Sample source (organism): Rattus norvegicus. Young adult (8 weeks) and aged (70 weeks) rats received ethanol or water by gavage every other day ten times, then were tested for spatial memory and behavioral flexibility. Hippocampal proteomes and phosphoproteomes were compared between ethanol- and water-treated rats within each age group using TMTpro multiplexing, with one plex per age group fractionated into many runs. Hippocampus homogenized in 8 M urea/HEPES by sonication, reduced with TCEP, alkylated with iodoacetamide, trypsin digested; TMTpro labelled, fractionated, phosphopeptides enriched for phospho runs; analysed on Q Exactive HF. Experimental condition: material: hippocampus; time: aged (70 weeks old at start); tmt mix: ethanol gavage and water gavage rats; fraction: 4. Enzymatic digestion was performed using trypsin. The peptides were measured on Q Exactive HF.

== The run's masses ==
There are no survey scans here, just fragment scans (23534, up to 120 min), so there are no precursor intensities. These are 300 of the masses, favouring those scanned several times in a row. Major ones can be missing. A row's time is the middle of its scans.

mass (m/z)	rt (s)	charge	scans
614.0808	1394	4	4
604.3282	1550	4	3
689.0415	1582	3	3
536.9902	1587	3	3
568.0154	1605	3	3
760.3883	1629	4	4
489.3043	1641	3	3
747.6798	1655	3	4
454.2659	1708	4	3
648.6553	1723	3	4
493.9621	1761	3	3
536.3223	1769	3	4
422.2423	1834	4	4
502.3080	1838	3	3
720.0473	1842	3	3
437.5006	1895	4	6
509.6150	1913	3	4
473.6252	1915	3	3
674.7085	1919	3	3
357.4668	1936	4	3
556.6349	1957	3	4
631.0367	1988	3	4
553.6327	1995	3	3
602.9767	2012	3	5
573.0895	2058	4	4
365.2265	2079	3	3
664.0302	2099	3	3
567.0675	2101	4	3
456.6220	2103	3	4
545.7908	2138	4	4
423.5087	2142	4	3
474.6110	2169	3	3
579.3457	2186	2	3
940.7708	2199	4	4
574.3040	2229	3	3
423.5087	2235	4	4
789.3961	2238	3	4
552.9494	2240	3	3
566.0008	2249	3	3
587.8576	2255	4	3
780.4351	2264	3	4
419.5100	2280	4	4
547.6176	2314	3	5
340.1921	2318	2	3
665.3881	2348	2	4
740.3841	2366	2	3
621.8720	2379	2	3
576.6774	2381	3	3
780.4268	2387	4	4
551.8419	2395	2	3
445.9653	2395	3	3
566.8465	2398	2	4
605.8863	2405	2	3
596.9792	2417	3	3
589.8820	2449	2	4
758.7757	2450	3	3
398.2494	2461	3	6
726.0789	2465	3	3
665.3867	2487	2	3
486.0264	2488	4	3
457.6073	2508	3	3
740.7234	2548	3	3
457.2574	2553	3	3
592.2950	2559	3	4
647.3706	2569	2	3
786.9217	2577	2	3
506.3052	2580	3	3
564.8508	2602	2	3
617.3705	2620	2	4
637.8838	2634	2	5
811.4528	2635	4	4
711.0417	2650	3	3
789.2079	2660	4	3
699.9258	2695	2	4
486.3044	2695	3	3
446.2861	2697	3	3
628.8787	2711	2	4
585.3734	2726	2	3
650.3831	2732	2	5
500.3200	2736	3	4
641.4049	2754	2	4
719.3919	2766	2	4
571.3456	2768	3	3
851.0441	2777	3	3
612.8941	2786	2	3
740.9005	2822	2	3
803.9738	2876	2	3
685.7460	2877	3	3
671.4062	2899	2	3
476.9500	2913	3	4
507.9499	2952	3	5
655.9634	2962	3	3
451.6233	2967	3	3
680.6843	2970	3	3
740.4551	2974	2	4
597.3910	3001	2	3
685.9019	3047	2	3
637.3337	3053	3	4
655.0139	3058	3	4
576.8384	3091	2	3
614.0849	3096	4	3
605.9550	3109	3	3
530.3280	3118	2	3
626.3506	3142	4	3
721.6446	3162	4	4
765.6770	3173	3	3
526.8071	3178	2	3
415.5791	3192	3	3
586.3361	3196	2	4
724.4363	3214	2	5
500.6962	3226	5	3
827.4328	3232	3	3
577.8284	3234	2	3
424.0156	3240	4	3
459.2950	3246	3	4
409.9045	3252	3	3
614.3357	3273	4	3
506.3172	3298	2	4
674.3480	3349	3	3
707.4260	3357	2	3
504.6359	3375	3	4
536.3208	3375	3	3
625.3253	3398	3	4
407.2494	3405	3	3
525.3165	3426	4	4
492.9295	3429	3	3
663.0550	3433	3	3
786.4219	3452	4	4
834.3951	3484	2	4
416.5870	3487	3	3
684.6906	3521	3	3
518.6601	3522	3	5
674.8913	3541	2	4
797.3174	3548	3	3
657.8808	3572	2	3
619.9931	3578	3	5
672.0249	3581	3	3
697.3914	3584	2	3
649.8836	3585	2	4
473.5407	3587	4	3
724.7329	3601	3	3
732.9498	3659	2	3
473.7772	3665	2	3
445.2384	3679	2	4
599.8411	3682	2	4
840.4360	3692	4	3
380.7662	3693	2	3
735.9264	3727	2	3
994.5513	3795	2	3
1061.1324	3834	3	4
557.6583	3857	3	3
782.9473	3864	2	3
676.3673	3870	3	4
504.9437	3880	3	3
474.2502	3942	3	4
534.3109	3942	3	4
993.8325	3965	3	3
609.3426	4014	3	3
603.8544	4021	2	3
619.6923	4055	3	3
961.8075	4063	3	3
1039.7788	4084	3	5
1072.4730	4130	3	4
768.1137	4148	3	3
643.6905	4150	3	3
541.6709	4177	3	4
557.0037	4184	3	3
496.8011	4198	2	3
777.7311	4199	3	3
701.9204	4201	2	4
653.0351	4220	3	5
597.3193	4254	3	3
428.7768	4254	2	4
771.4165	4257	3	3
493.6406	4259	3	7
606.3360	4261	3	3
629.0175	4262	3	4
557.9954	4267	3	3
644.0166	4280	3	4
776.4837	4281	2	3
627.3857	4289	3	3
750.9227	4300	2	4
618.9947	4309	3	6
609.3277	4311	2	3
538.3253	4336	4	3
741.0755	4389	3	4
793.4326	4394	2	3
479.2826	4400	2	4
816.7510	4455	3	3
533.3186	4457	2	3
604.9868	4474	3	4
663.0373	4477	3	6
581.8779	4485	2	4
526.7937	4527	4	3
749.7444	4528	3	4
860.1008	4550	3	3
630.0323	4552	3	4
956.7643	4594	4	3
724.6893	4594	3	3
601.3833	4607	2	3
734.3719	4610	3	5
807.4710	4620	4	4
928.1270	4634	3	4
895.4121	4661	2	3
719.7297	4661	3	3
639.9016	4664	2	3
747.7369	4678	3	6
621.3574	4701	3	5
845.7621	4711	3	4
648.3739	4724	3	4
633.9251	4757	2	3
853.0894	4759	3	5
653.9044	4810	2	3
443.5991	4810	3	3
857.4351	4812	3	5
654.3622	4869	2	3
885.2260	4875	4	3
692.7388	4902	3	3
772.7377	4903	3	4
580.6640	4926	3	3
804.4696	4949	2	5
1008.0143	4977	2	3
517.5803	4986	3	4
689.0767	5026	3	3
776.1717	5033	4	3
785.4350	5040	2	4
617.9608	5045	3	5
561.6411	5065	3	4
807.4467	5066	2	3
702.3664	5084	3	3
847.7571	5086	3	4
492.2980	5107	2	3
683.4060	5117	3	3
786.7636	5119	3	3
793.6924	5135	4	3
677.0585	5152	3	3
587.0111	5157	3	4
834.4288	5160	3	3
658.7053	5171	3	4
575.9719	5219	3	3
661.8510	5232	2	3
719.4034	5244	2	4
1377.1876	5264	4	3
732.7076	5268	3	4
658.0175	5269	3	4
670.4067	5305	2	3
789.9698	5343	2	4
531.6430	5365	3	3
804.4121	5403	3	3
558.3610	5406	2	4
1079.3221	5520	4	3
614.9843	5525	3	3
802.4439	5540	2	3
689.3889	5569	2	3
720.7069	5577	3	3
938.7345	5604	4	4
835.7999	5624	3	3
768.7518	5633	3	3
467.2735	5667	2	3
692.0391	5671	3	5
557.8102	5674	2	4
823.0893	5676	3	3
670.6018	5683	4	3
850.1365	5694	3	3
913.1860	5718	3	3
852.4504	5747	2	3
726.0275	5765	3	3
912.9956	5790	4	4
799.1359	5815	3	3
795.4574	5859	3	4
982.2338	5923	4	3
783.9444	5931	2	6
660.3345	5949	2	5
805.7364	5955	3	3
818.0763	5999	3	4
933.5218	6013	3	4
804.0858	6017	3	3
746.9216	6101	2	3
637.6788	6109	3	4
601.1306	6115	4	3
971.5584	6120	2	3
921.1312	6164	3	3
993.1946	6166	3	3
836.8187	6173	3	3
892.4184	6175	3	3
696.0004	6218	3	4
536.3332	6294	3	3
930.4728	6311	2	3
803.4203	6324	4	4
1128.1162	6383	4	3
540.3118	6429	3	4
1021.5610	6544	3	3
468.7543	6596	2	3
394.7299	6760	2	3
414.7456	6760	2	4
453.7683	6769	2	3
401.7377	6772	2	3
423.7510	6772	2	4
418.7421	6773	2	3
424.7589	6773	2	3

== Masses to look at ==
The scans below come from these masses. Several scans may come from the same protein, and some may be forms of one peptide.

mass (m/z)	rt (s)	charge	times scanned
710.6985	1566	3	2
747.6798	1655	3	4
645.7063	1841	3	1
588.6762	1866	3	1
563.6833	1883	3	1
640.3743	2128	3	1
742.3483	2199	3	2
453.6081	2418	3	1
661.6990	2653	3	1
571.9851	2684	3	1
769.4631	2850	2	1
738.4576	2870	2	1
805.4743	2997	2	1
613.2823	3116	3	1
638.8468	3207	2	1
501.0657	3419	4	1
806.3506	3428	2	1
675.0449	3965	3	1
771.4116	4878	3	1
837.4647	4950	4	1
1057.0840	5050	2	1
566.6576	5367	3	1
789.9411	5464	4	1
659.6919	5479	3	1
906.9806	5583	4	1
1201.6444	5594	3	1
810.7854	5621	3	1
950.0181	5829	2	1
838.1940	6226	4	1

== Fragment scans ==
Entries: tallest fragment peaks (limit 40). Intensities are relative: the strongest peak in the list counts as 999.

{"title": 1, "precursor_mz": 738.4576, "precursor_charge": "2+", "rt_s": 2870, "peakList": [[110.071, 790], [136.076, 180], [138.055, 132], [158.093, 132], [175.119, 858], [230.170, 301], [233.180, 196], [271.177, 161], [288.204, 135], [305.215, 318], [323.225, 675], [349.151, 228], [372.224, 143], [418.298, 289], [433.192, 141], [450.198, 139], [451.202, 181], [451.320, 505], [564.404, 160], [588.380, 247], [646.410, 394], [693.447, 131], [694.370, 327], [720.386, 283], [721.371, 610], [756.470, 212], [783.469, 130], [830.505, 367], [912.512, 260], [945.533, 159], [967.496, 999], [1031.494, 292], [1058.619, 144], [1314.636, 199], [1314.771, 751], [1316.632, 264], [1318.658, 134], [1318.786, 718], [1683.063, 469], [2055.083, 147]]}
Labelled peaks: 451.320: y_1 +K(+304.21), 564.404: y_2 +L, 693.447: y_3 +E, 830.505: y_4 +H, 1058.619: y_6 +VE, 418.298: b_1 +(+304.21)-L, 646.410: b_3 +VE, 783.469: b_4 +H, 912.512: b_5 +E, 110.071: Imm-H, 305.215: tag ion
Proposed sequence: (+304.21)-LVEHELK(+304.21)
ID confidence: tentative, 60%
Lower-ranked matches: (+304.21)-LHDIEIK(+304.21) (speculative, 10%)

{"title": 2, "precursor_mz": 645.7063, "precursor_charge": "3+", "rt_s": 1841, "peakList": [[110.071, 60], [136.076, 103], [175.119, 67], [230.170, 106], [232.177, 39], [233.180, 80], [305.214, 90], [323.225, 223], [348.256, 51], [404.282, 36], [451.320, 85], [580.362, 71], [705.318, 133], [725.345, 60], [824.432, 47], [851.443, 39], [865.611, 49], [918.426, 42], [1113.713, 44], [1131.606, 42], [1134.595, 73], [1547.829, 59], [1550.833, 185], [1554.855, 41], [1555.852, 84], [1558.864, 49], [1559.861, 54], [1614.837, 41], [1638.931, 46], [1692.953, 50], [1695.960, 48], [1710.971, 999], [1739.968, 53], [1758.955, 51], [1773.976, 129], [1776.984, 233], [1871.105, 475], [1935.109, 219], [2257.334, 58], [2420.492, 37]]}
Labelled peaks: 451.320: y_1 +K(+304.21), 580.362: y_2 +E, 824.432: y_4 +ED, 1134.595: y_7-CH4SO, 1935.109: precursor, 305.214: tag ion
Proposed sequence: (+304.21)-K(+304.21)M(+15.99)VQEDEK(+304.21)
ID confidence: good, 90%

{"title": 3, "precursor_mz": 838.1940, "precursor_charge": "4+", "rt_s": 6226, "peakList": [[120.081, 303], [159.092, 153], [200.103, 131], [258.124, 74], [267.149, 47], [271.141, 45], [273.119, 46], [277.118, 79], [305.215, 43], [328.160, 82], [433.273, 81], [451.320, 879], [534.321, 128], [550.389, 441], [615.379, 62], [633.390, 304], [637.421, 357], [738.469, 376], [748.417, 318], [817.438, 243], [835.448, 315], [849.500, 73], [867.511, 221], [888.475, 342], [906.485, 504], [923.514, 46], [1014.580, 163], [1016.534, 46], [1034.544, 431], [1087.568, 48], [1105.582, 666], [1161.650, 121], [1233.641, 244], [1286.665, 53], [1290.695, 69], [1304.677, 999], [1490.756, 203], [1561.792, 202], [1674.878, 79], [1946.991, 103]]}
Labelled peaks: 451.320: y_1 +K(+304.21), 550.389: y_2 +V, 637.421: y_3 +S, 738.469: y_4 +T, 867.511: y_5 +E, 1014.580: y_6 +F, 1161.650: y_7 +F, 1290.695: y_8 +E, 433.273: b_1 +(+304.21)-Q, 534.321: b_2 +T, 633.390: b_3 +V, 748.417: b_4 +D, 835.448: b_5 +S, 906.485: b_6 +A, 1034.544: b_7 +Q, 1105.582: b_8 +A, 1233.641: b_9 +Q, 1304.677: b_10 +A, 1490.756: b_11 +W, 1561.792: b_12 +A, 1674.878: b_13 +L, 1946.991: b_16 +SQG, 849.500: y_5-H2O, 615.379: b_3-H2O, 817.438: b_5-H2O, 888.475: b_6-H2O, 1016.534: b_7-H2O, 1087.568: b_8-H2O, 1286.665: b_10-H2O, 200.103: int AQ, 258.124: int AW, 271.141: int AQA, 273.119: int SQG, 277.118: int EF, 328.160: int QAQ, 120.081: Imm-F, 159.092: Imm-W, 305.215: tag ion
Proposed sequence: (+304.21)-QTVDSAQAQAWALSQGLEFFETSVK(+304.21)
ID confidence: firm, 99%

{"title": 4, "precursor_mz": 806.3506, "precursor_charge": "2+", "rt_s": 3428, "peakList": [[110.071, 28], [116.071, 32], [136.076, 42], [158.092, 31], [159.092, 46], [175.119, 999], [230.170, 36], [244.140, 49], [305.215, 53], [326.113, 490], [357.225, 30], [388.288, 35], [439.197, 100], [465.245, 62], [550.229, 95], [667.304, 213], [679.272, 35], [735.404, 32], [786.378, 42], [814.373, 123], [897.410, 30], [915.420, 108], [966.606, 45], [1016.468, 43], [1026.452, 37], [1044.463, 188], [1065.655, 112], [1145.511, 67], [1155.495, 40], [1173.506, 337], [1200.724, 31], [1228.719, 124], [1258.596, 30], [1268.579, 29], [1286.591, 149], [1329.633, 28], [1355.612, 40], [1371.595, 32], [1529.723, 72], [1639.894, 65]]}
Labelled peaks: 175.119: y_1 +R, 326.113: y_2 +C(+47.98), 439.197: y_3 +I, 465.245: b_1 +(+304.21)-C(+57.02), 667.304: b_3 +SD, 814.373: b_4 +F, 915.420: b_5 +T, 1044.463: b_6 +E, 1173.506: b_7 +E, 1286.591: b_8 +I, 158.092: y_1-NH3, 550.229: y_4-H2O, 679.272: y_5-H2O, 897.410: b_5-H2O, 1026.452: b_6-H2O, 1155.495: b_7-H2O, 1268.579: b_8-H2O, 786.378: a_4, 1016.468: a_6, 1145.511: a_7, 1258.596: a_8, 305.215: tag ion
Proposed sequence: (+304.21)-C(+57.02)SDFTEEIC(+47.98)R
ID confidence: good, 90%

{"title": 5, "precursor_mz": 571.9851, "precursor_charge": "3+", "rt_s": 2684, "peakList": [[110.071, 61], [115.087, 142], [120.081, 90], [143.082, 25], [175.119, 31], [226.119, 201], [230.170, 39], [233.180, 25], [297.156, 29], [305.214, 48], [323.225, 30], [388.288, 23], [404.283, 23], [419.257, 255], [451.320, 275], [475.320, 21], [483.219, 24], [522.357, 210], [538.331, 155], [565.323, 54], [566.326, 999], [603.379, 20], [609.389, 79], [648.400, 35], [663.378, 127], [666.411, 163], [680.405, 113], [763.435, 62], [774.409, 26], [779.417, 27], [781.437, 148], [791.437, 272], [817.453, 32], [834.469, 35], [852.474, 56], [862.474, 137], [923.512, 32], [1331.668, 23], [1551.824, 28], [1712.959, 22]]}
Labelled peaks: 451.320: y_1 +K(+304.21), 522.357: y_2 +A, 609.389: y_3 +S, 666.411: y_4 +G, 781.437: y_5 +N(+0.98), 852.474: y_6 +A, 923.512: y_7 +A, 419.257: b_1 +(+304.21)-N, 566.326: b_2 +F, 663.378: b_3 +P, 791.437: b_4 +Q, 862.474: b_5 +A, 648.400: y_4-H2O, 834.469: y_6-H2O, 774.409: b_4-NH3, 538.331: a_2, 115.087: int AA-CO, 143.082: int AA, 226.119: int PQ, 297.156: int PQA, 483.219: int PQAAN(+0.98), 120.081: Imm-F, 305.214: tag ion
Proposed sequence: (+304.21)-NFPQAAN(+0.98)GSAK(+304.21)
ID confidence: firm, 99%

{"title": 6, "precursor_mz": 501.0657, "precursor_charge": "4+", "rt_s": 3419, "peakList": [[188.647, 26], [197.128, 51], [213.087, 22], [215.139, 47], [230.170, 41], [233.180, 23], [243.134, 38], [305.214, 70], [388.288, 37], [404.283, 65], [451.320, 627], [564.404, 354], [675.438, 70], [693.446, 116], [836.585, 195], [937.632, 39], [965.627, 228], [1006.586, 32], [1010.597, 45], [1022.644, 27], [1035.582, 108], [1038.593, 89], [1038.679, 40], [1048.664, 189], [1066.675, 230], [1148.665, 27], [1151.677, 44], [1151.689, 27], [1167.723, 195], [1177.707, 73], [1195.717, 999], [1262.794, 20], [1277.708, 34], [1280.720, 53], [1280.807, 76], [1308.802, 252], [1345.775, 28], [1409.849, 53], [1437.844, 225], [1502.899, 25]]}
Labelled peaks: 451.320: y_1 +K(+304.21), 564.404: y_2 +L, 693.446: y_3 +E, 404.283: b_1 +(+304.21)-V, 836.585: b_2 +K(+304.21), 965.627: b_3 +E, 1066.675: b_4 +T, 1195.717: b_5 +E, 1308.802: b_6 +L, 1437.844: b_7 +E, 675.438: y_3-H2O, 1048.664: b_4-H2O, 1177.707: b_5-H2O, 937.632: a_3, 1038.679: a_4, 1167.723: a_5, 1280.807: a_6, 1409.849: a_7, 215.139: int EL-CO, 243.134: int EL, 305.214: tag ion
Proposed sequence: (+304.21)-VK(+304.21)ETELELK(+304.21)
ID confidence: firm, 99%

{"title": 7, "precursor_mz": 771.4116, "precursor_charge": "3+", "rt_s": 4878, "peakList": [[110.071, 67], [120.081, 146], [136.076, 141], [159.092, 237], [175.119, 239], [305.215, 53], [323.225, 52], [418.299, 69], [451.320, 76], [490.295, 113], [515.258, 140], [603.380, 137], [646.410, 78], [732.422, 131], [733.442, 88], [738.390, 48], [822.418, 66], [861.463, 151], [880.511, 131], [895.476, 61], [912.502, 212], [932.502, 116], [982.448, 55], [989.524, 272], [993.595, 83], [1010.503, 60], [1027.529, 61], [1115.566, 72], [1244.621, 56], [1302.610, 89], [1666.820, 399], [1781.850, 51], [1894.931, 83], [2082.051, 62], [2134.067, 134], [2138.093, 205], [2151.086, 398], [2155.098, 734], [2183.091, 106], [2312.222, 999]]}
Labelled peaks: 175.119: y_1 +R, 515.258: y_4 +PQD, 912.502: y_7 +QIR, 1027.529: y_8 +D, 1666.820: y_13, 1781.850: y_14 +D, 1894.931: y_15 +L, 418.299: b_1 +(+304.21)-L, 646.410: b_3 +LD, 733.442: b_4 +S, 880.511: b_5 +F, 993.595: b_6 +I, 2138.093: b_15, 895.476: y_7-NH3, 1010.503: y_8-NH3, 1302.610: y_10-NH3, 2312.222: precursor, 120.081: Imm-F, 136.076: Imm-Y, 305.215: tag ion
Proposed sequence: (+304.21)-LLDSFIYEDQIRPQDR
ID confidence: firm, 99%

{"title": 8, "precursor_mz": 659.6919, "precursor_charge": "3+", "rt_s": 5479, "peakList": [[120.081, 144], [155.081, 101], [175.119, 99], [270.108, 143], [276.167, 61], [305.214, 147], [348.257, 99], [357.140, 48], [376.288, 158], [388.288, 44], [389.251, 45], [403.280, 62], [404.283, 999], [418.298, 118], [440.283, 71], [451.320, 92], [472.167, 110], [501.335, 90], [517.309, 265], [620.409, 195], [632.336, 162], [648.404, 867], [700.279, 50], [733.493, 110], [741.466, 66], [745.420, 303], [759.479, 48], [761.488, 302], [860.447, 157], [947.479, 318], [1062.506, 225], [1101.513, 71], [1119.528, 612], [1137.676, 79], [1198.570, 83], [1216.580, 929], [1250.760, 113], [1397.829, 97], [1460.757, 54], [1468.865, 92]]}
Labelled peaks: 175.119: y_1 +R, 276.167: y_2 +T, 389.251: y_3 +L, 517.309: y_4 +Q, 632.336: y_5 +D, 745.420: y_6 +L, 860.447: y_7 +D, 947.479: y_8 +S, 1062.506: y_9 +D, 1119.528: y_10 +G, 1216.580: y_11 +P, 404.283: b_1 +(+304.21)-V, 501.335: b_2 +P, 648.404: b_3 +F, 761.488: b_4 +L, 1460.757: b_11, 1101.513: y_10-H2O, 1198.570: y_11-H2O, 376.288: a_1, 620.409: a_3, 733.493: a_4, 155.081: int PG, 270.108: int PGD, 357.140: int PGDS, 472.167: int PGDSD, 120.081: Imm-F, 305.214: tag ion
Proposed sequence: (+304.21)-VPFLPGDSDLDQLTR
ID confidence: firm, 99%

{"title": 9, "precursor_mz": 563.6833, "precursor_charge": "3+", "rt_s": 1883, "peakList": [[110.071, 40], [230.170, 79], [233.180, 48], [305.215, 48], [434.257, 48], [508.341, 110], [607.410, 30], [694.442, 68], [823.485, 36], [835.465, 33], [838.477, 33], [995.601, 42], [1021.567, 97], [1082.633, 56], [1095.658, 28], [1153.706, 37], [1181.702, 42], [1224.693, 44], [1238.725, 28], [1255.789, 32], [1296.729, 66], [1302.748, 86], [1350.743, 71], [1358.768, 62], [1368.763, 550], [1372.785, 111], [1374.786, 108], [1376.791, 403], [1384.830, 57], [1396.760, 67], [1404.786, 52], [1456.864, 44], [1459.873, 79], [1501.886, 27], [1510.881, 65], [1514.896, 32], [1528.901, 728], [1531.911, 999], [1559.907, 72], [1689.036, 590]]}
Labelled peaks: 508.341: y_2 +GK(+304.21), 607.410: y_3 +V, 694.442: y_4 +S, 823.485: y_5 +E, 1255.789: y_6 +K(+304.21), 434.257: b_1 +(+304.21)-E, 995.601: b_3 +K(+304.21)E, 1082.633: b_4 +S, 1181.702: b_5 +V, 1238.725: b_6 +G, 1153.706: a_5, 1689.036: precursor, 305.215: tag ion
Proposed sequence: (+304.21)-EK(+304.21)ESVGK(+304.21)
ID confidence: good, 90%

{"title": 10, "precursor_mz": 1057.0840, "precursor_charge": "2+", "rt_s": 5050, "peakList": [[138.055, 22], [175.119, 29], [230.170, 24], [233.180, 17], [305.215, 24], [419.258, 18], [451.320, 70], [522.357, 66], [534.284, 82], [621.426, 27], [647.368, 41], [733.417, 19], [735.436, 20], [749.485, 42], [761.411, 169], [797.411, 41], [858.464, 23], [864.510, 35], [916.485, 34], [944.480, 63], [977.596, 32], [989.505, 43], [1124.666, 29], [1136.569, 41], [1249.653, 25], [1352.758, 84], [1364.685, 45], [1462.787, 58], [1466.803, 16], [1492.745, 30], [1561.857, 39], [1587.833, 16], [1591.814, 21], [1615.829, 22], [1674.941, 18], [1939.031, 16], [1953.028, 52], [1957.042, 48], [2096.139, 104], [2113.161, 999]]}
Labelled peaks: 451.320: y_1 +K(+304.21), 522.357: y_2 +A, 621.426: y_3 +V, 749.485: y_4 +Q, 864.510: y_5 +D, 977.596: y_6 +L, 1124.666: y_7 +F, 1352.758: y_9 +PM, 1466.803: y_10 +N, 419.258: b_1 +(+304.21)-N, 534.284: b_2 +D, 647.368: b_3 +L, 761.411: b_4 +N, 858.464: b_5 +P, 989.505: b_6 +M, 1136.569: b_7 +F, 1249.653: b_8 +L, 1364.685: b_9 +D, 1492.745: b_10 +Q, 1591.814: b_11 +V, 733.417: a_4, 2113.161: precursor, 305.215: tag ion
Proposed sequence: (+304.21)-NDLNPMFLDQVAK(+304.21)
ID confidence: firm, 99%

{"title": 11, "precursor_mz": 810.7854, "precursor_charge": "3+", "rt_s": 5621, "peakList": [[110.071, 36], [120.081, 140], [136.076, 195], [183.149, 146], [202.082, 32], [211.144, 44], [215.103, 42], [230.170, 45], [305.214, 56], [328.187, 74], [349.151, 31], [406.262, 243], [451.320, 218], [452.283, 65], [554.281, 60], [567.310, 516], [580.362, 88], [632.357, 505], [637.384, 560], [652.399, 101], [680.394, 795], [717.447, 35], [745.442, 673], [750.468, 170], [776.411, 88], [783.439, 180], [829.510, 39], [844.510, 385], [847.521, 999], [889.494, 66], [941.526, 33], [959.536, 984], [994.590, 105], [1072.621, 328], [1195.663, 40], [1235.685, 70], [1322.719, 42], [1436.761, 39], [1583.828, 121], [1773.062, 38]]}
Labelled peaks: 451.320: y_1 +K(+304.21), 580.362: y_2 +E, 637.384: y_3 +G, 750.468: y_4 +I, 847.521: y_5 +P, 994.590: y_6 +F, 1195.663: y_8 +SN, 406.262: b_1 +(+304.21)-T, 632.357: b_3 +PE, 745.442: b_4 +I, 844.510: b_5 +V, 959.536: b_6 +D, 1072.621: b_7 +L, 1235.685: b_8 +Y, 1322.719: b_9 +S, 1436.761: b_10 +N, 1583.828: b_11 +F, 829.510: y_5-H2O, 941.526: b_6-H2O, 717.447: a_4, 183.149: int PI-CO, 202.082: int SN, 211.144: int PI, 215.103: int VD, 328.187: int IVD, 349.151: int SNF, 554.281: int PEIVD, 120.081: Imm-F, 136.076: Imm-Y, 305.214: tag ion
Proposed sequence: (+304.21)-TPEIVDLYSNFPIGEK(+304.21)
ID confidence: firm, 99%

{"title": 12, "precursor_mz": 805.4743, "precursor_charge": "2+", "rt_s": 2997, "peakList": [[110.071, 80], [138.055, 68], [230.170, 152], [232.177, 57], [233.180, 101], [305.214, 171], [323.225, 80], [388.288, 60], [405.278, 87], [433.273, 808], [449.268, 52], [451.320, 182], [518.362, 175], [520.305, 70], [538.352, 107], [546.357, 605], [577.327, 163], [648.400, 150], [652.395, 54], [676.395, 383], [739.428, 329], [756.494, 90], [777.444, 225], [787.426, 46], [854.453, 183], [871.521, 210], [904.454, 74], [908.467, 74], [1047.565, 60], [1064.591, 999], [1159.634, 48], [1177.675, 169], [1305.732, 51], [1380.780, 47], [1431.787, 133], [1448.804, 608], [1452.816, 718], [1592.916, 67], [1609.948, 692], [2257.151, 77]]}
Labelled peaks: 451.320: y_1 +K(+304.21), 538.352: y_2 +S, 652.395: y_3 +N, 739.428: y_4 +S, 854.453: y_5 +D, 1064.591: y_7 +PI, 1177.675: y_8 +I, 433.273: b_1 +(+304.21)-Q, 546.357: b_2 +I, 756.494: b_4 +PI, 871.521: b_5 +D, 1159.634: b_8 +SNS, 1047.565: y_7-NH3, 405.278: a_1, 518.362: a_2, 1609.948: precursor, 305.214: tag ion
Proposed sequence: (+304.21)-QIPIDSNSK(+304.21)
ID confidence: firm, 99%

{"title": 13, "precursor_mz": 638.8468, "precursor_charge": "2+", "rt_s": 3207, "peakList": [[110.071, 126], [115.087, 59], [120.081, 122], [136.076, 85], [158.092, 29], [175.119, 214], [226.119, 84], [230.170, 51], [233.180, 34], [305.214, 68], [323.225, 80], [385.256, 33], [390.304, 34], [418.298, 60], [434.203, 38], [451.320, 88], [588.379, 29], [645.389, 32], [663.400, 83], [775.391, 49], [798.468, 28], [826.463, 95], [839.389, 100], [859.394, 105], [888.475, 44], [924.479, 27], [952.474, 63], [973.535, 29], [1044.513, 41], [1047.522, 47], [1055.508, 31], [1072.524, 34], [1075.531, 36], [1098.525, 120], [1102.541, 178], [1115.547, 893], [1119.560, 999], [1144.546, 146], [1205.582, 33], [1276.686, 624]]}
Labelled peaks: 175.119: y_1 +R, 859.394: y_7, 418.298: b_1 +(+304.21)-I, 663.400: b_4 +GST, 826.463: b_5 +Y, 973.535: b_6 +F, 158.092: y_1-NH3, 434.203: y_3-NH3, 645.389: b_4-H2O, 390.304: a_1, 798.468: a_5, 1276.686: precursor, 120.081: Imm-F, 136.076: Imm-Y, 305.214: tag ion
Proposed sequence: (+304.21)-IGSTYFER
ID confidence: firm, 99%

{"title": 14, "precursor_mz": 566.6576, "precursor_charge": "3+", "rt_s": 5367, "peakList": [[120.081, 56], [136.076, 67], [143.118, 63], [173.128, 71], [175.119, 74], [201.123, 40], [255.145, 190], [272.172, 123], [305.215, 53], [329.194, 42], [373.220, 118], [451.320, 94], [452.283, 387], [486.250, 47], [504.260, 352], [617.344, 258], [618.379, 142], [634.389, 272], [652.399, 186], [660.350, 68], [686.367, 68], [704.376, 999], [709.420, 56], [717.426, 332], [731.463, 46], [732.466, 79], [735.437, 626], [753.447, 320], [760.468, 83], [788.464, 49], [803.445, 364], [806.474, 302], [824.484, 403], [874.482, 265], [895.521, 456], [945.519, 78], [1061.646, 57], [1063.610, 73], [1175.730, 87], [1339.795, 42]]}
Labelled peaks: 175.119: y_1 +R, 272.172: y_2 +P, 373.220: y_3 +T, 504.260: y_4 +M, 617.344: y_5 +L, 704.376: y_6 +S, 803.445: y_7 +V, 874.482: y_8 +A, 945.519: y_9 +A, 452.283: b_1 +(+304.21)-F, 652.399: b_3 +LS, 753.447: b_4 +T, 824.484: b_5 +A, 895.521: b_6 +A, 255.145: y_2-NH3, 486.250: y_4-H2O, 686.367: y_6-H2O, 634.389: b_3-H2O, 735.437: b_4-H2O, 806.474: b_5-H2O, 1063.610: b_8-H2O, 173.128: int LS-CO, 201.123: int LS, 120.081: Imm-F, 305.215: tag ion
Proposed sequence: (+304.21)-FLSTAAVSLMTPR
ID confidence: firm, 99%

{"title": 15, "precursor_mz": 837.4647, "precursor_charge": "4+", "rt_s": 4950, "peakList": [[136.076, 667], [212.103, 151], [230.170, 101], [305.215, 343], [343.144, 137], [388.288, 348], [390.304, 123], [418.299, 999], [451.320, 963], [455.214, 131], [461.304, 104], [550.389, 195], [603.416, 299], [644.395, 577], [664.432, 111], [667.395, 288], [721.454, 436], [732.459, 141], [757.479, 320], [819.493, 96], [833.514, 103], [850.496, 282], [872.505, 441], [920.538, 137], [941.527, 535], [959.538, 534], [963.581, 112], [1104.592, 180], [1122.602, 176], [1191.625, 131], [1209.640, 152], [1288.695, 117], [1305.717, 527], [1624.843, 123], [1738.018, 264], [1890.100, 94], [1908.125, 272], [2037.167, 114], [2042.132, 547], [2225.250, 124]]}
Labelled peaks: 451.320: y_1 +K(+304.21), 550.389: y_2 +V, 664.432: y_3 +N, 721.454: y_4 +G, 850.496: y_5 +E, 963.581: y_6 +L, 1305.717: y_9 +PNM, 1738.018: y_10 +K(+304.21), 1908.125: y_12 +GL, 2037.167: y_13 +E, 2225.250: y_15 +ST, 418.299: b_1 +(+304.21)-I, 644.395: b_3 +PE, 757.479: b_4 +I, 872.505: b_5 +D, 959.538: b_6 +S, 1122.602: b_7 +Y, 1209.640: b_8 +S, 2042.132: b_13, 1288.695: y_9-NH3, 1890.100: y_12-H2O, 941.527: b_6-H2O, 1104.592: b_7-H2O, 1191.625: b_8-H2O, 390.304: a_1, 212.103: int PN, 343.144: int PNM, 455.214: int PEID, 603.416: int GLK(+304.21), 732.459: int EGLK(+304.21), 136.076: Imm-Y, 305.215: tag ion
Proposed sequence: (+304.21)-IPEIDSYSTEGLK(+304.21)PNMLEGNVK(+304.21)
ID confidence: firm, 99%

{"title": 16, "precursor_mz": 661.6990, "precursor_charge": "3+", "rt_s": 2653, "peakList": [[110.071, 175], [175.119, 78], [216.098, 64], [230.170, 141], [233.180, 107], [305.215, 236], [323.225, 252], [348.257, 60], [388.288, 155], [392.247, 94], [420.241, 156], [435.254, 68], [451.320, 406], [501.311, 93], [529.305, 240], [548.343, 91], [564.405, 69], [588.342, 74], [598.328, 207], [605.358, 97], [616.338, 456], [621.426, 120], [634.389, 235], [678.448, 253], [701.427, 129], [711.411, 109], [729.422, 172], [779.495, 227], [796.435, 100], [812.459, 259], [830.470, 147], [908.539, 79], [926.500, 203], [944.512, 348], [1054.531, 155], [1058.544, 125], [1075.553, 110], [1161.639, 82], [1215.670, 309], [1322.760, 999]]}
Labelled peaks: 451.320: y_1 +K(+304.21), 564.405: y_2 +L, 621.426: y_3 +G, 678.448: y_4 +G, 779.495: y_5 +T, 908.539: y_6 +E, 392.247: b_1 +(+304.21)-S, 529.305: b_2 +H, 616.338: b_3 +S, 729.422: b_4 +I, 830.470: b_5 +T, 944.512: b_6 +N, 1075.553: b_7 +M, 598.328: b_3-H2O, 711.411: b_4-H2O, 812.459: b_5-H2O, 926.500: b_6-H2O, 501.311: a_2, 588.342: a_3, 701.427: a_4, 216.098: int TN, 110.071: Imm-H, 305.215: tag ion
Proposed sequence: (+304.21)-SHSITNMETGGLK(+304.21)
ID confidence: firm, 99%

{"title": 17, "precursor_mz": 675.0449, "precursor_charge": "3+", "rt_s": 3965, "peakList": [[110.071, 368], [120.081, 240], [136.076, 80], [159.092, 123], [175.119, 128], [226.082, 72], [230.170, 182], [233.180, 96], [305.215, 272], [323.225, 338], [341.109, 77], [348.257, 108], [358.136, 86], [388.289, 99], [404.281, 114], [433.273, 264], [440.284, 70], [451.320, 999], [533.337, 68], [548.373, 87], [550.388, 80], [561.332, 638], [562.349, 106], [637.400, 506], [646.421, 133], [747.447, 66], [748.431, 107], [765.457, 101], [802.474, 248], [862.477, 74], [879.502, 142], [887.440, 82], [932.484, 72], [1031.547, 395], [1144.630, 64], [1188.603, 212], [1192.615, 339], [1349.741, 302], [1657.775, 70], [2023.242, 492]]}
Labelled peaks: 451.320: y_1 +K(+304.21), 637.400: y_2 +W, 765.457: y_3 +Q, 879.502: y_4 +N, 433.273: b_1 +(+304.21)-Q, 561.332: b_2 +Q, 802.474: b_4 +IQ, 1031.547: b_6 +ND, 1144.630: b_7 +L, 747.447: y_3-H2O, 748.431: y_3-NH3, 862.477: y_4-NH3, 533.337: a_2, 646.421: a_3, 358.136: int QND, 159.092: Imm-W, 305.215: tag ion
Proposed sequence: (+304.21)-QQIQNDLNQWK(+304.21)
ID confidence: firm, 99%

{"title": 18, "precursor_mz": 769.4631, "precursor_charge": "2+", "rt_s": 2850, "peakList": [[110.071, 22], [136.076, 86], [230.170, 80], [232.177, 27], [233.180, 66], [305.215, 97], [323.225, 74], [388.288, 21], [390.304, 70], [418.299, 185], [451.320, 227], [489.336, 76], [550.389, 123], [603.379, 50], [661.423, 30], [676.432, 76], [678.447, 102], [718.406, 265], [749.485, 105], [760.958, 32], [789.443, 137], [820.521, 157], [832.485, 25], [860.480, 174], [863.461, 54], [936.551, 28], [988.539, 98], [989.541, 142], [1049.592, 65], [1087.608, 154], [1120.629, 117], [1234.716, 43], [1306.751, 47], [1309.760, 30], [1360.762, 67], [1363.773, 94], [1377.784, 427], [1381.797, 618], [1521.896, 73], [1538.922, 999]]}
Labelled peaks: 451.320: y_1 +K(+304.21), 550.389: y_2 +V, 678.447: y_3 +Q, 749.485: y_4 +A, 820.521: y_5 +A, 1049.592: y_7 +ND, 1120.629: y_8 +A, 418.299: b_1 +(+304.21)-L, 489.336: b_2 +A, 603.379: b_3 +N, 718.406: b_4 +D, 789.443: b_5 +A, 860.480: b_6 +A, 988.539: b_7 +Q, 1087.608: b_8 +V, 661.423: y_3-NH3, 390.304: a_1, 832.485: a_6, 760.958: precursor-NH3++, 305.215: tag ion
Proposed sequence: (+304.21)-LANDAAQVK(+304.21)
ID confidence: firm, 99%

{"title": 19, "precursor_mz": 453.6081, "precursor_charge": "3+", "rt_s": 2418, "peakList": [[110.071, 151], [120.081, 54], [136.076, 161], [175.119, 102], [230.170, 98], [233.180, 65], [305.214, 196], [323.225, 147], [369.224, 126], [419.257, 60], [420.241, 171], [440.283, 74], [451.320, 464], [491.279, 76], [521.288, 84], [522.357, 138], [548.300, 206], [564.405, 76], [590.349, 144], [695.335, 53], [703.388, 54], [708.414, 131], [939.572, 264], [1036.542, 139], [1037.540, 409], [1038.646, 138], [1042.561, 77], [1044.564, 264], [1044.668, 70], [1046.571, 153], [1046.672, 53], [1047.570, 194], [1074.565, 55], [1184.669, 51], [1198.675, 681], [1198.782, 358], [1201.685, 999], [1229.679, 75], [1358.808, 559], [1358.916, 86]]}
Labelled peaks: 175.119: y_1 +R, 369.224: y_3 +PP, 939.572: y_8, 420.241: b_1 +(+304.21)-D, 521.288: b_2 +T, 708.414: y_6-NH3, 703.388: b_4-H2O, 1358.808: precursor, 305.214: tag ion
Proposed sequence: (+304.21)-DTLSLRPPR
ID confidence: good, 90%

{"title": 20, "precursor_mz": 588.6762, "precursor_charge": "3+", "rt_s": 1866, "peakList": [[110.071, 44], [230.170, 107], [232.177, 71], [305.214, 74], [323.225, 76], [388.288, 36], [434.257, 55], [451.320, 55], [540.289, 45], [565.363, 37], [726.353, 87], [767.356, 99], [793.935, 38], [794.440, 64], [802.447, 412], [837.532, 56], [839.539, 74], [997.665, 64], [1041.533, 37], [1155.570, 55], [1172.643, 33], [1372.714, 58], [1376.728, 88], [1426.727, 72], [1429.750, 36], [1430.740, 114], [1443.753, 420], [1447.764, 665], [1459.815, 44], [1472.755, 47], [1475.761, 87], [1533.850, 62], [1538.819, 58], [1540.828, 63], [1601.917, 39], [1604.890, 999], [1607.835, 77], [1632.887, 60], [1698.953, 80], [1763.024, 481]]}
Labelled peaks: 451.320: y_1 +K(+304.21), 565.363: y_2 +N, 997.665: y_3 +K(+304.21), 434.257: b_1 +(+304.21)-E, 767.356: b_4 +SMD, 305.214: tag ion
Proposed sequence: (+304.21)-ESMDK(+304.21)NK(+304.21)
ID confidence: good, 90%

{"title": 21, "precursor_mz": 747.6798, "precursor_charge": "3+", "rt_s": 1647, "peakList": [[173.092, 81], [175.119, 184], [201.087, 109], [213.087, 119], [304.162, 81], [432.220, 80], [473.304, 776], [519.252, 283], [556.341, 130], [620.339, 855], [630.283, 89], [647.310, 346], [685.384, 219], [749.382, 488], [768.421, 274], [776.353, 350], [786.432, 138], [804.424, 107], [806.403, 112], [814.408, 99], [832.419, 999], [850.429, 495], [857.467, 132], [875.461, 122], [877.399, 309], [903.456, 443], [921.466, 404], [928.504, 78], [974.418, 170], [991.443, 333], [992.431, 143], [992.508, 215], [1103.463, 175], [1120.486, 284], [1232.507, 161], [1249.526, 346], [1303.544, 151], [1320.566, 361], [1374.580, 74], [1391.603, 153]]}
Labelled peaks: 175.119: y_1 +R, 304.162: y_2 +E, 432.220: y_3 +Q, 519.252: y_4 +S, 647.310: y_5 +Q, 776.353: y_6 +E, 877.399: y_7 +T, 991.443: y_8 +N, 1120.486: y_9 +E, 1249.526: y_10 +E, 1320.566: y_11 +A, 1391.603: y_12 +A, 473.304: b_2 +(+304.21)-PA, 620.339: b_3 +M(+15.99), 749.382: b_4 +E, 850.429: b_5 +T, 921.466: b_6 +A, 992.508: b_7 +A, 630.283: y_5-NH3, 974.418: y_8-NH3, 1103.463: y_9-NH3, 1232.507: y_10-NH3, 1303.544: y_11-NH3, 1374.580: y_12-NH3, 556.341: b_3-CH4SO, 685.384: b_4-CH4SO, 786.432: b_5-CH4SO, 832.419: b_5-H2O, 857.467: b_6-CH4SO, 903.456: b_6-H2O, 928.504: b_7-CH4SO, 173.092: int TA, 201.087: int AE
Proposed sequence: (+304.21)-PAM(+15.99)ETAAEENTEQSQER
ID confidence: firm, 98%

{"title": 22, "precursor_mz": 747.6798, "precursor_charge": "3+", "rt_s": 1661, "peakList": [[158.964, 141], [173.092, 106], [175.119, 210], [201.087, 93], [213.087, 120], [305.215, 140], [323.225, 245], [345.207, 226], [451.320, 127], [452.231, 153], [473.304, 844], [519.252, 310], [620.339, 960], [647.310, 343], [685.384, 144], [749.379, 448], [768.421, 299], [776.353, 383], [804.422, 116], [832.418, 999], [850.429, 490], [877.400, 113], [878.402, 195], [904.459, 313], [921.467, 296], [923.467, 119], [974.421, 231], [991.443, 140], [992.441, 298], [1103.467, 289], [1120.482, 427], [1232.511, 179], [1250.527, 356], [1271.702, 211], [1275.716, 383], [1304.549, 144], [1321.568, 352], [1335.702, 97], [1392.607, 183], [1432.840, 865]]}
Same precursor as scan 21 and at about the same time. Recurring here: that scan's b_6, y_1, y_4, y_5, y_6, y_7, y_8 and y_9.
Labelled peaks: 175.119: y_1 +R, 519.252: y_4 +SQE, 647.310: y_5 +Q, 776.353: y_6 +E, 877.400: y_7 +T, 991.443: y_8 +N, 1120.482: y_9 +E, 473.304: b_2 +(+304.21)-PA, 620.339: b_3 +M(+15.99), 749.379: b_4 +E, 850.429: b_5 +T, 921.467: b_6 +A, 974.421: y_8-NH3, 1103.467: y_9-NH3, 1232.511: y_10-NH3, 685.384: b_4-CH4SO, 832.418: b_5-H2O, 173.092: int TA, 201.087: int AE, 305.215: tag ion
Proposed sequence: (+304.21)-PAM(+15.99)ETAAEENTEQSQER
ID confidence: firm, 98%

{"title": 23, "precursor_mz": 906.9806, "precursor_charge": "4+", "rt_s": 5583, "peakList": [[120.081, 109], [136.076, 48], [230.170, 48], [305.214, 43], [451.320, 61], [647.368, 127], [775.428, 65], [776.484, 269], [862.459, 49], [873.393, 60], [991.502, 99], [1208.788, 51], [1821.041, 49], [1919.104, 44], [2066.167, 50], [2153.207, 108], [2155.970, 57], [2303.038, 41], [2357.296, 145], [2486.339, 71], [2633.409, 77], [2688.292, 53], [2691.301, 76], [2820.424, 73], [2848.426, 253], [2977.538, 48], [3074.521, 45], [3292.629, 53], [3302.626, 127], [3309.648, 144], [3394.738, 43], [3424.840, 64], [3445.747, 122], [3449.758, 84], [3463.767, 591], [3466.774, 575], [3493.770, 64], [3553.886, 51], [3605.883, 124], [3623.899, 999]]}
Labelled peaks: 451.320: y_1 +K(+304.21), 776.484: y_4 +PEV, 1208.788: y_5 +K(+304.21), 647.368: b_3 +(+304.21)-NID, 775.428: b_4 +Q, 862.459: b_5 +S, 991.502: b_6 +E, 120.081: Imm-F, 305.214: tag ion
Proposed sequence: (+304.21)-NIDQSEFEGFSFVNSEFLK(+304.21)PEVK(+304.21) and a sodium ion in place of a proton (+21.982 Da), position not fixed by the fragments
ID confidence: tentative, 40%

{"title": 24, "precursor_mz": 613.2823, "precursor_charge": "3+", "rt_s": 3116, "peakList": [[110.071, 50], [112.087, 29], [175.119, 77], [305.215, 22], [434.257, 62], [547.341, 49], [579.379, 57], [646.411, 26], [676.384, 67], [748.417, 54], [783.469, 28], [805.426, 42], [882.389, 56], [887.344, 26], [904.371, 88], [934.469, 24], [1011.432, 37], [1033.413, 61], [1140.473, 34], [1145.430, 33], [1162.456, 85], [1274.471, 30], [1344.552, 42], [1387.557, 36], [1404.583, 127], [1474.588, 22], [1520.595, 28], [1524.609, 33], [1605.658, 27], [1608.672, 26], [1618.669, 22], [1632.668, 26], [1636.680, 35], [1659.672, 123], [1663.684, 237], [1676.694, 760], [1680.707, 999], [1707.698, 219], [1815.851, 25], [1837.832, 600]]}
Labelled peaks: 175.119: y_1 +R, 882.389: y_7, 1033.413: y_8 +E(+21.98), 1162.456: y_9 +E, 1404.583: y_11 +LE, 434.257: b_1 +(+304.21)-E, 547.341: b_2 +L, 676.384: b_3 +E, 805.426: b_4 +E, 1145.430: y_9-NH3, 1274.471: y_10-NH3, 1387.557: y_11-NH3, 1837.832: precursor, 112.087: Imm-R-NH3, 305.215: tag ion
Proposed sequence: (+304.21)-ELEEETNAFNC(+57.02)R and a sodium ion in place of a proton (+21.982 Da), position not fixed by the fragments
ID confidence: good, 90%

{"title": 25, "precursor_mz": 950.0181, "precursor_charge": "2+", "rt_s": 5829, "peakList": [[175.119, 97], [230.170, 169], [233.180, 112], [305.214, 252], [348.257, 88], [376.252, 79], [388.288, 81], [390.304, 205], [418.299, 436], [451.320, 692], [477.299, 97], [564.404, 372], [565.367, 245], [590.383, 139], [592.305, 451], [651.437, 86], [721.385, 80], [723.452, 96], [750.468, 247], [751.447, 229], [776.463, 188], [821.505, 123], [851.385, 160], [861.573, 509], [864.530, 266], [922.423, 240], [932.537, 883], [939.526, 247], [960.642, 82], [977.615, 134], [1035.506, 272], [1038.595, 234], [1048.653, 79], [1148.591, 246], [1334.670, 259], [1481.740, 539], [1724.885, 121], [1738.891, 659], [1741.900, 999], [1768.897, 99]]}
Labelled peaks: 175.119: y_1 +R, 592.305: y_5, 851.385: y_8 +GSD, 922.423: y_9 +A, 1035.506: y_10 +L, 1148.591: y_11 +L, 1334.670: y_12 +W, 1481.740: y_13 +F, 418.299: b_1 +(+304.21)-I, 565.367: b_2 +F, 751.447: b_3 +W, 864.530: b_4 +L, 977.615: b_5 +L, 1048.653: b_6 +A, 390.304: a_1, 723.452: a_3, 305.214: tag ion
Proposed sequence: (+304.21)-IFWLLAGSDSQTTR
ID confidence: firm, 99%

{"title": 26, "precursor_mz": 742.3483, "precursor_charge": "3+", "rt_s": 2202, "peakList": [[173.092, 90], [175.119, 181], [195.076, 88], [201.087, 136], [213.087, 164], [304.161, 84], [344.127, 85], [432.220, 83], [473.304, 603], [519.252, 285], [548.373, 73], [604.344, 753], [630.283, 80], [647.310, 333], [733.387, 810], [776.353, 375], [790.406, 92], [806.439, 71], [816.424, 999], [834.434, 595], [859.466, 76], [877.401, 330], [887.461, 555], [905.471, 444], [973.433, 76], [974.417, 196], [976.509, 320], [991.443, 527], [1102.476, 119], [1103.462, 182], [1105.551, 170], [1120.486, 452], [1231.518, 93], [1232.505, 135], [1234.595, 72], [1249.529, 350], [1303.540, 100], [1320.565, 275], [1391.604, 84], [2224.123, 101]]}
Relative to scan 21, this peptide measures about 15.99 Da lighter. Shared peaks include scan 21's y_5, y_6, y_7, y_8, y_9, y_10, y_11 and y_12. Shifted by that mass: that scan's b_3 to 604.344, b_4 to 733.387, b_5 to 834.434, b_6 to 905.471, b_7 to 976.509.
Labelled peaks: 175.119: y_1 +R, 304.161: y_2 +E, 432.220: y_3 +Q, 519.252: y_4 +S, 647.310: y_5 +Q, 776.353: y_6 +E, 877.401: y_7 +T, 991.443: y_8 +N, 1120.486: y_9 +E, 1249.529: y_10 +E, 1320.565: y_11 +A, 1391.604: y_12 +A, 473.304: b_2 +(+304.21)-PA, 604.344: b_3 +M, 733.387: b_4 +E, 834.434: b_5 +T, 905.471: b_6 +A, 976.509: b_7 +A, 1105.551: b_8 +E, 1234.595: b_9 +E, 630.283: y_5-NH3, 973.433: y_8-H2O, 974.417: y_8-NH3, 1102.476: y_9-H2O, 1103.462: y_9-NH3, 1231.518: y_10-H2O, 1232.505: y_10-NH3, 1303.540: y_11-NH3, 816.424: b_5-H2O, 887.461: b_6-H2O, 806.439: a_5, 173.092: int TA, 201.087: int AE
Proposed sequence: (+304.21)-PAMETAAEENTEQSQER
ID confidence: firm, 99%

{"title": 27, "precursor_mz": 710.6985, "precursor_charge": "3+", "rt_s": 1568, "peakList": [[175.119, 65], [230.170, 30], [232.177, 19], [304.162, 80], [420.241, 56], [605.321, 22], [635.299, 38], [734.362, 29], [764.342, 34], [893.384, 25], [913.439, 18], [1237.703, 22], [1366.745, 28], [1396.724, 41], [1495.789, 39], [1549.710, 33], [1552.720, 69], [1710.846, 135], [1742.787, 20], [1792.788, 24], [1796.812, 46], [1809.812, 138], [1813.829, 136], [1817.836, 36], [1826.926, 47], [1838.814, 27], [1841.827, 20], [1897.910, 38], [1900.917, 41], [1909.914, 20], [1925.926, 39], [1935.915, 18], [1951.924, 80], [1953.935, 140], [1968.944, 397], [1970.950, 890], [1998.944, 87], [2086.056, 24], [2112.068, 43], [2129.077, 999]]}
Labelled peaks: 175.119: y_1 +R, 304.162: y_2 +E, 635.299: y_5 +TTE, 764.342: y_6 +E, 893.384: y_7 +E, 1396.724: y_9 +AK(+304.21), 1710.846: y_12 +GQE, 420.241: b_1 +(+304.21)-D, 605.321: b_3 +GQ, 734.362: b_4 +E, 1237.703: b_6 +AK(+304.21), 1366.745: b_7 +E, 1495.789: b_8 +E, 1826.926: b_11 +TTE
Proposed sequence: (+304.21)-DGQEAK(+304.21)EETTEER
ID confidence: firm, 99%

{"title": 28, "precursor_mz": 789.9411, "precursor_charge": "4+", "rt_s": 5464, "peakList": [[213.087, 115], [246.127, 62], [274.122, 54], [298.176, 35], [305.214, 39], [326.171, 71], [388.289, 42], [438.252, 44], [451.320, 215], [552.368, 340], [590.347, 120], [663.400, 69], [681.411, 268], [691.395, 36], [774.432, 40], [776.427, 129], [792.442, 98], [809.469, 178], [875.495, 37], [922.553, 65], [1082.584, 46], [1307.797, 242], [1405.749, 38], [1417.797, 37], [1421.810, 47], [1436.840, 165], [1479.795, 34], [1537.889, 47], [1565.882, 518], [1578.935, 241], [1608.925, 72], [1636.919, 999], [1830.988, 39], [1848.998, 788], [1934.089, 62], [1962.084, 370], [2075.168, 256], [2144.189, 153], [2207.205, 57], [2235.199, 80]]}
Labelled peaks: 451.320: y_1 +K(+304.21), 552.368: y_2 +T, 681.411: y_3 +E, 809.469: y_4 +Q, 922.553: y_5 +L, 1082.584: y_6 +C(+57.02), 590.347: b_3 +(+304.21)-GLD, 776.427: b_4 +W, 875.495: b_5 +V, 1307.797: b_6 +K(+304.21), 1436.840: b_7 +E, 1565.882: b_8 +E, 1636.919: b_9 +A, 1848.998: b_11 +PD, 1962.084: b_12 +I, 2075.168: b_13 +L, 2235.199: b_14 +C(+57.02), 663.400: y_3-H2O, 792.442: y_4-NH3, 1830.988: b_11-H2O, 1537.889: a_8, 1608.925: a_9, 1934.089: a_12, 2207.205: a_14, 213.087: int PD, 246.127: int LC(+57.02)-CO, 274.122: int LC(+57.02), 326.171: int PDI, 691.395: int K(+304.21)EE, 305.214: tag ion
Proposed sequence: (+304.21)-GLDWVK(+304.21)EEAPDILC(+57.02)LQETK(+304.21)
ID confidence: firm, 99%

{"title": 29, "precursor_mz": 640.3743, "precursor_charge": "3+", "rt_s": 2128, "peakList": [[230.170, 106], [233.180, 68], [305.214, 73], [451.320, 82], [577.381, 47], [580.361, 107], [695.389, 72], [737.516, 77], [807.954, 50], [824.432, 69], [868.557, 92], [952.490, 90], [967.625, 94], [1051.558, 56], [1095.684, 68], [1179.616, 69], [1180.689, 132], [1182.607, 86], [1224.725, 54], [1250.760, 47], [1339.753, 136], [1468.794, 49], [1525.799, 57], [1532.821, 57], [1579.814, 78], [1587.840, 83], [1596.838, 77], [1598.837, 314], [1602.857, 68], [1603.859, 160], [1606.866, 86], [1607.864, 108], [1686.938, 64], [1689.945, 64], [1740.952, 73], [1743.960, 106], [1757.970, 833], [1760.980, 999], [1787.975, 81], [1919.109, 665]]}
Compared with scan 2, the neutral mass is about 16.00 Da lighter. Shared peaks include that scan's y_1, y_2 and y_4.
Labelled peaks: 451.320: y_1 +K(+304.21), 580.361: y_2 +E, 695.389: y_3 +D, 824.432: y_4 +E, 952.490: y_5 +Q, 1051.558: y_6 +V, 1182.607: y_7 +M, 737.516: b_1 +(+304.21)-K(+304.21), 868.557: b_2 +M, 967.625: b_3 +V, 1095.684: b_4 +Q, 1224.725: b_5 +E, 1339.753: b_6 +D, 1468.794: b_7 +E, 1919.109: precursor, 305.214: tag ion
Proposed sequence: (+304.21)-K(+304.21)MVQEDEK(+304.21)
ID confidence: firm, 99%

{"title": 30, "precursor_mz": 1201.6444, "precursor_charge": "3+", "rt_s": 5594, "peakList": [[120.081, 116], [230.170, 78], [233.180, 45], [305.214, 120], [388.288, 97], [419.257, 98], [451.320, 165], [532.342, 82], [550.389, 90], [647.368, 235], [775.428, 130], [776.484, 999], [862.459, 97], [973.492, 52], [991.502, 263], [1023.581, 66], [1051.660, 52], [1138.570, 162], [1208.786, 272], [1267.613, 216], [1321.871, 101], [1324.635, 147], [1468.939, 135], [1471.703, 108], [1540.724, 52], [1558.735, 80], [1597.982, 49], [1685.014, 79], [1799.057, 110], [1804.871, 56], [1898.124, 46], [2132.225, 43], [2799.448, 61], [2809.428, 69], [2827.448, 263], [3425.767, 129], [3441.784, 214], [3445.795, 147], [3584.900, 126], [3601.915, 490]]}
Labelled peaks: 451.320: y_1 +K(+304.21), 550.389: y_2 +V, 776.484: y_4 +PE, 1208.786: y_5 +K(+304.21), 1321.871: y_6 +L, 1468.939: y_7 +F, 1597.982: y_8 +E, 1685.014: y_9 +S, 1799.057: y_10 +N, 1898.124: y_11 +V, 2132.225: y_13 +SF, 419.257: b_1 +(+304.21)-N, 532.342: b_2 +I, 647.368: b_3 +D, 775.428: b_4 +Q, 862.459: b_5 +S, 991.502: b_6 +E, 1138.570: b_7 +F, 1267.613: b_8 +E, 1324.635: b_9 +G, 1471.703: b_10 +F, 1558.735: b_11 +S, 1804.871: b_13 +FV, 2827.448: b_19, 973.492: b_6-H2O, 1540.724: b_11-H2O, 2809.428: b_19-H2O, 2799.448: a_19, 120.081: Imm-F, 305.214: tag ion
Proposed sequence: (+304.21)-NIDQSEFEGFSFVNSEFLK(+304.21)PEVK(+304.21)
ID confidence: firm, 99%

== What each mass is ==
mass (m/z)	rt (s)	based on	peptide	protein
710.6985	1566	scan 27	(+304.21)-DGQEAK(+304.21)EETTEER	Rnf123
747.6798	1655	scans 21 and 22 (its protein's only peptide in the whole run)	(+304.21)-PAM(+15.99)ETAAEENTEQSQER	Gpm6b (rests on one peptide)
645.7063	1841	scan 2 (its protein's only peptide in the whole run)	(+304.21)-K(+304.21)M(+15.99)VQEDEK(+304.21)	Arhgef9 (rests on one peptide)
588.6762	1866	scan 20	(+304.21)-ESMDK(+304.21)NK(+304.21)	Idh3a
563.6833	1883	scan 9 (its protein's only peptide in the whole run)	(+304.21)-EK(+304.21)ESVGK(+304.21)	Lima1 (rests on one peptide)
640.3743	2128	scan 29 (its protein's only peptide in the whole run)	(+304.21)-K(+304.21)MVQEDEK(+304.21)	Arhgef9 (rests on one peptide)
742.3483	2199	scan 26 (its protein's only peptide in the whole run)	(+304.21)-PAMETAAEENTEQSQER	Gpm6b (rests on one peptide)
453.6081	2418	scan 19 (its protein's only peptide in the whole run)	(+304.21)-DTLSLRPPR	Mapk8ip1 (rests on one peptide)
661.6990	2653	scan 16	(+304.21)-SHSITNMETGGLK(+304.21)	Erbin
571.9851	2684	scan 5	(+304.21)-NFPQAAN(+0.98)GSAK(+304.21)	Lypla2
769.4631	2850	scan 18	(+304.21)-LANDAAQVK(+304.21)	Abcb1a
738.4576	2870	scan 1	(+304.21)-LVEHELK(+304.21) (uncertain)	-
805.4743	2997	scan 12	(+304.21)-QIPIDSNSK(+304.21)	Erbin
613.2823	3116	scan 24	(+304.21)-ELEEETNAFNC(+57.02)R + a sodium ion in place of a proton (+21.982 Da) (site open)	Septin8
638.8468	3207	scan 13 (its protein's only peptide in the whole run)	(+304.21)-IGSTYFER	Ube2m (rests on one peptide)
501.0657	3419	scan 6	(+304.21)-VK(+304.21)ETELELK(+304.21)	Septin8
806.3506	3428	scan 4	(+304.21)-C(+57.02)SDFTEEIC(+47.98)R	Idh3a
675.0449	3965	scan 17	(+304.21)-QQIQNDLNQWK(+304.21)	Dsp
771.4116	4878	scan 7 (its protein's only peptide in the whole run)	(+304.21)-LLDSFIYEDQIRPQDR	Slc4a1 (rests on one peptide)
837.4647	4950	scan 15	(+304.21)-IPEIDSYSTEGLK(+304.21)PNMLEGNVK(+304.21)	Abcb1a
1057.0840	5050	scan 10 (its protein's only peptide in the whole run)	(+304.21)-NDLNPMFLDQVAK(+304.21)	Plaa (rests on one peptide)
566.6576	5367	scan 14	(+304.21)-FLSTAAVSLMTPR	Rnf123
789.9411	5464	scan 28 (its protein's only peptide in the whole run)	(+304.21)-GLDWVK(+304.21)EEAPDILC(+57.02)LQETK(+304.21)	Apex1 (rests on one peptide)
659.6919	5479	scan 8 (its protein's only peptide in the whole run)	(+304.21)-VPFLPGDSDLDQLTR	Cdk7 (rests on one peptide)
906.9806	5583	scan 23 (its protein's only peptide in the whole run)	(+304.21)-NIDQSEFEGFSFVNSEFLK(+304.21)PEVK(+304.21) plus a sodium ion in place of a proton (+21.982 Da), site not determined (only a guess)	Prkcb, if the peptide is right (rests on one peptide)
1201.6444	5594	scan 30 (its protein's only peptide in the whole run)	(+304.21)-NIDQSEFEGFSFVNSEFLK(+304.21)PEVK(+304.21)	Prkcb (rests on one peptide)
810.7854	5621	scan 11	(+304.21)-TPEIVDLYSNFPIGEK(+304.21)	Gak
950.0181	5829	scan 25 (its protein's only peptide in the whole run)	(+304.21)-IFWLLAGSDSQTTR	Thnsl2 (rests on one peptide)
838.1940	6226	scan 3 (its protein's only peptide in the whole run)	(+304.21)-QTVDSAQAQAWALSQGLEFFETSVK(+304.21)	Ift27 (rests on one peptide)

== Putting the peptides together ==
- Scans 4 and 20: 2 peptides of Isocitrate dehydrogenase [NAD] subunit alpha, mitochondrial (Idh3a, Q99NA5). These scans cover residues 86-92 and 351-360 of its 366 residues.
- Scans 6 and 24: 2 peptides of Septin-8 (Septin8, B0BNF1). These scans cover residues 352-360 and 390-401 of its 442 residues.
- Scans 12 and 16: 2 peptides of Erbin (Erbin, A0A8I6AE43). These scans cover residues 683-691 and 866-878 of its 1451 residues.
- Scans 14 and 27: 2 peptides of E3 ubiquitin-protein ligase RNF123 (Rnf123, D3ZXK7). These scans cover residues 466-478 and 688-700 of its 1318 residues.
- Scans 15 and 18: 2 peptides of P-type phospholipid transporter (Abcb1a, A0A9K3Y745). These scans cover residues 810-818 and 1007-1028 of its 1272 residues.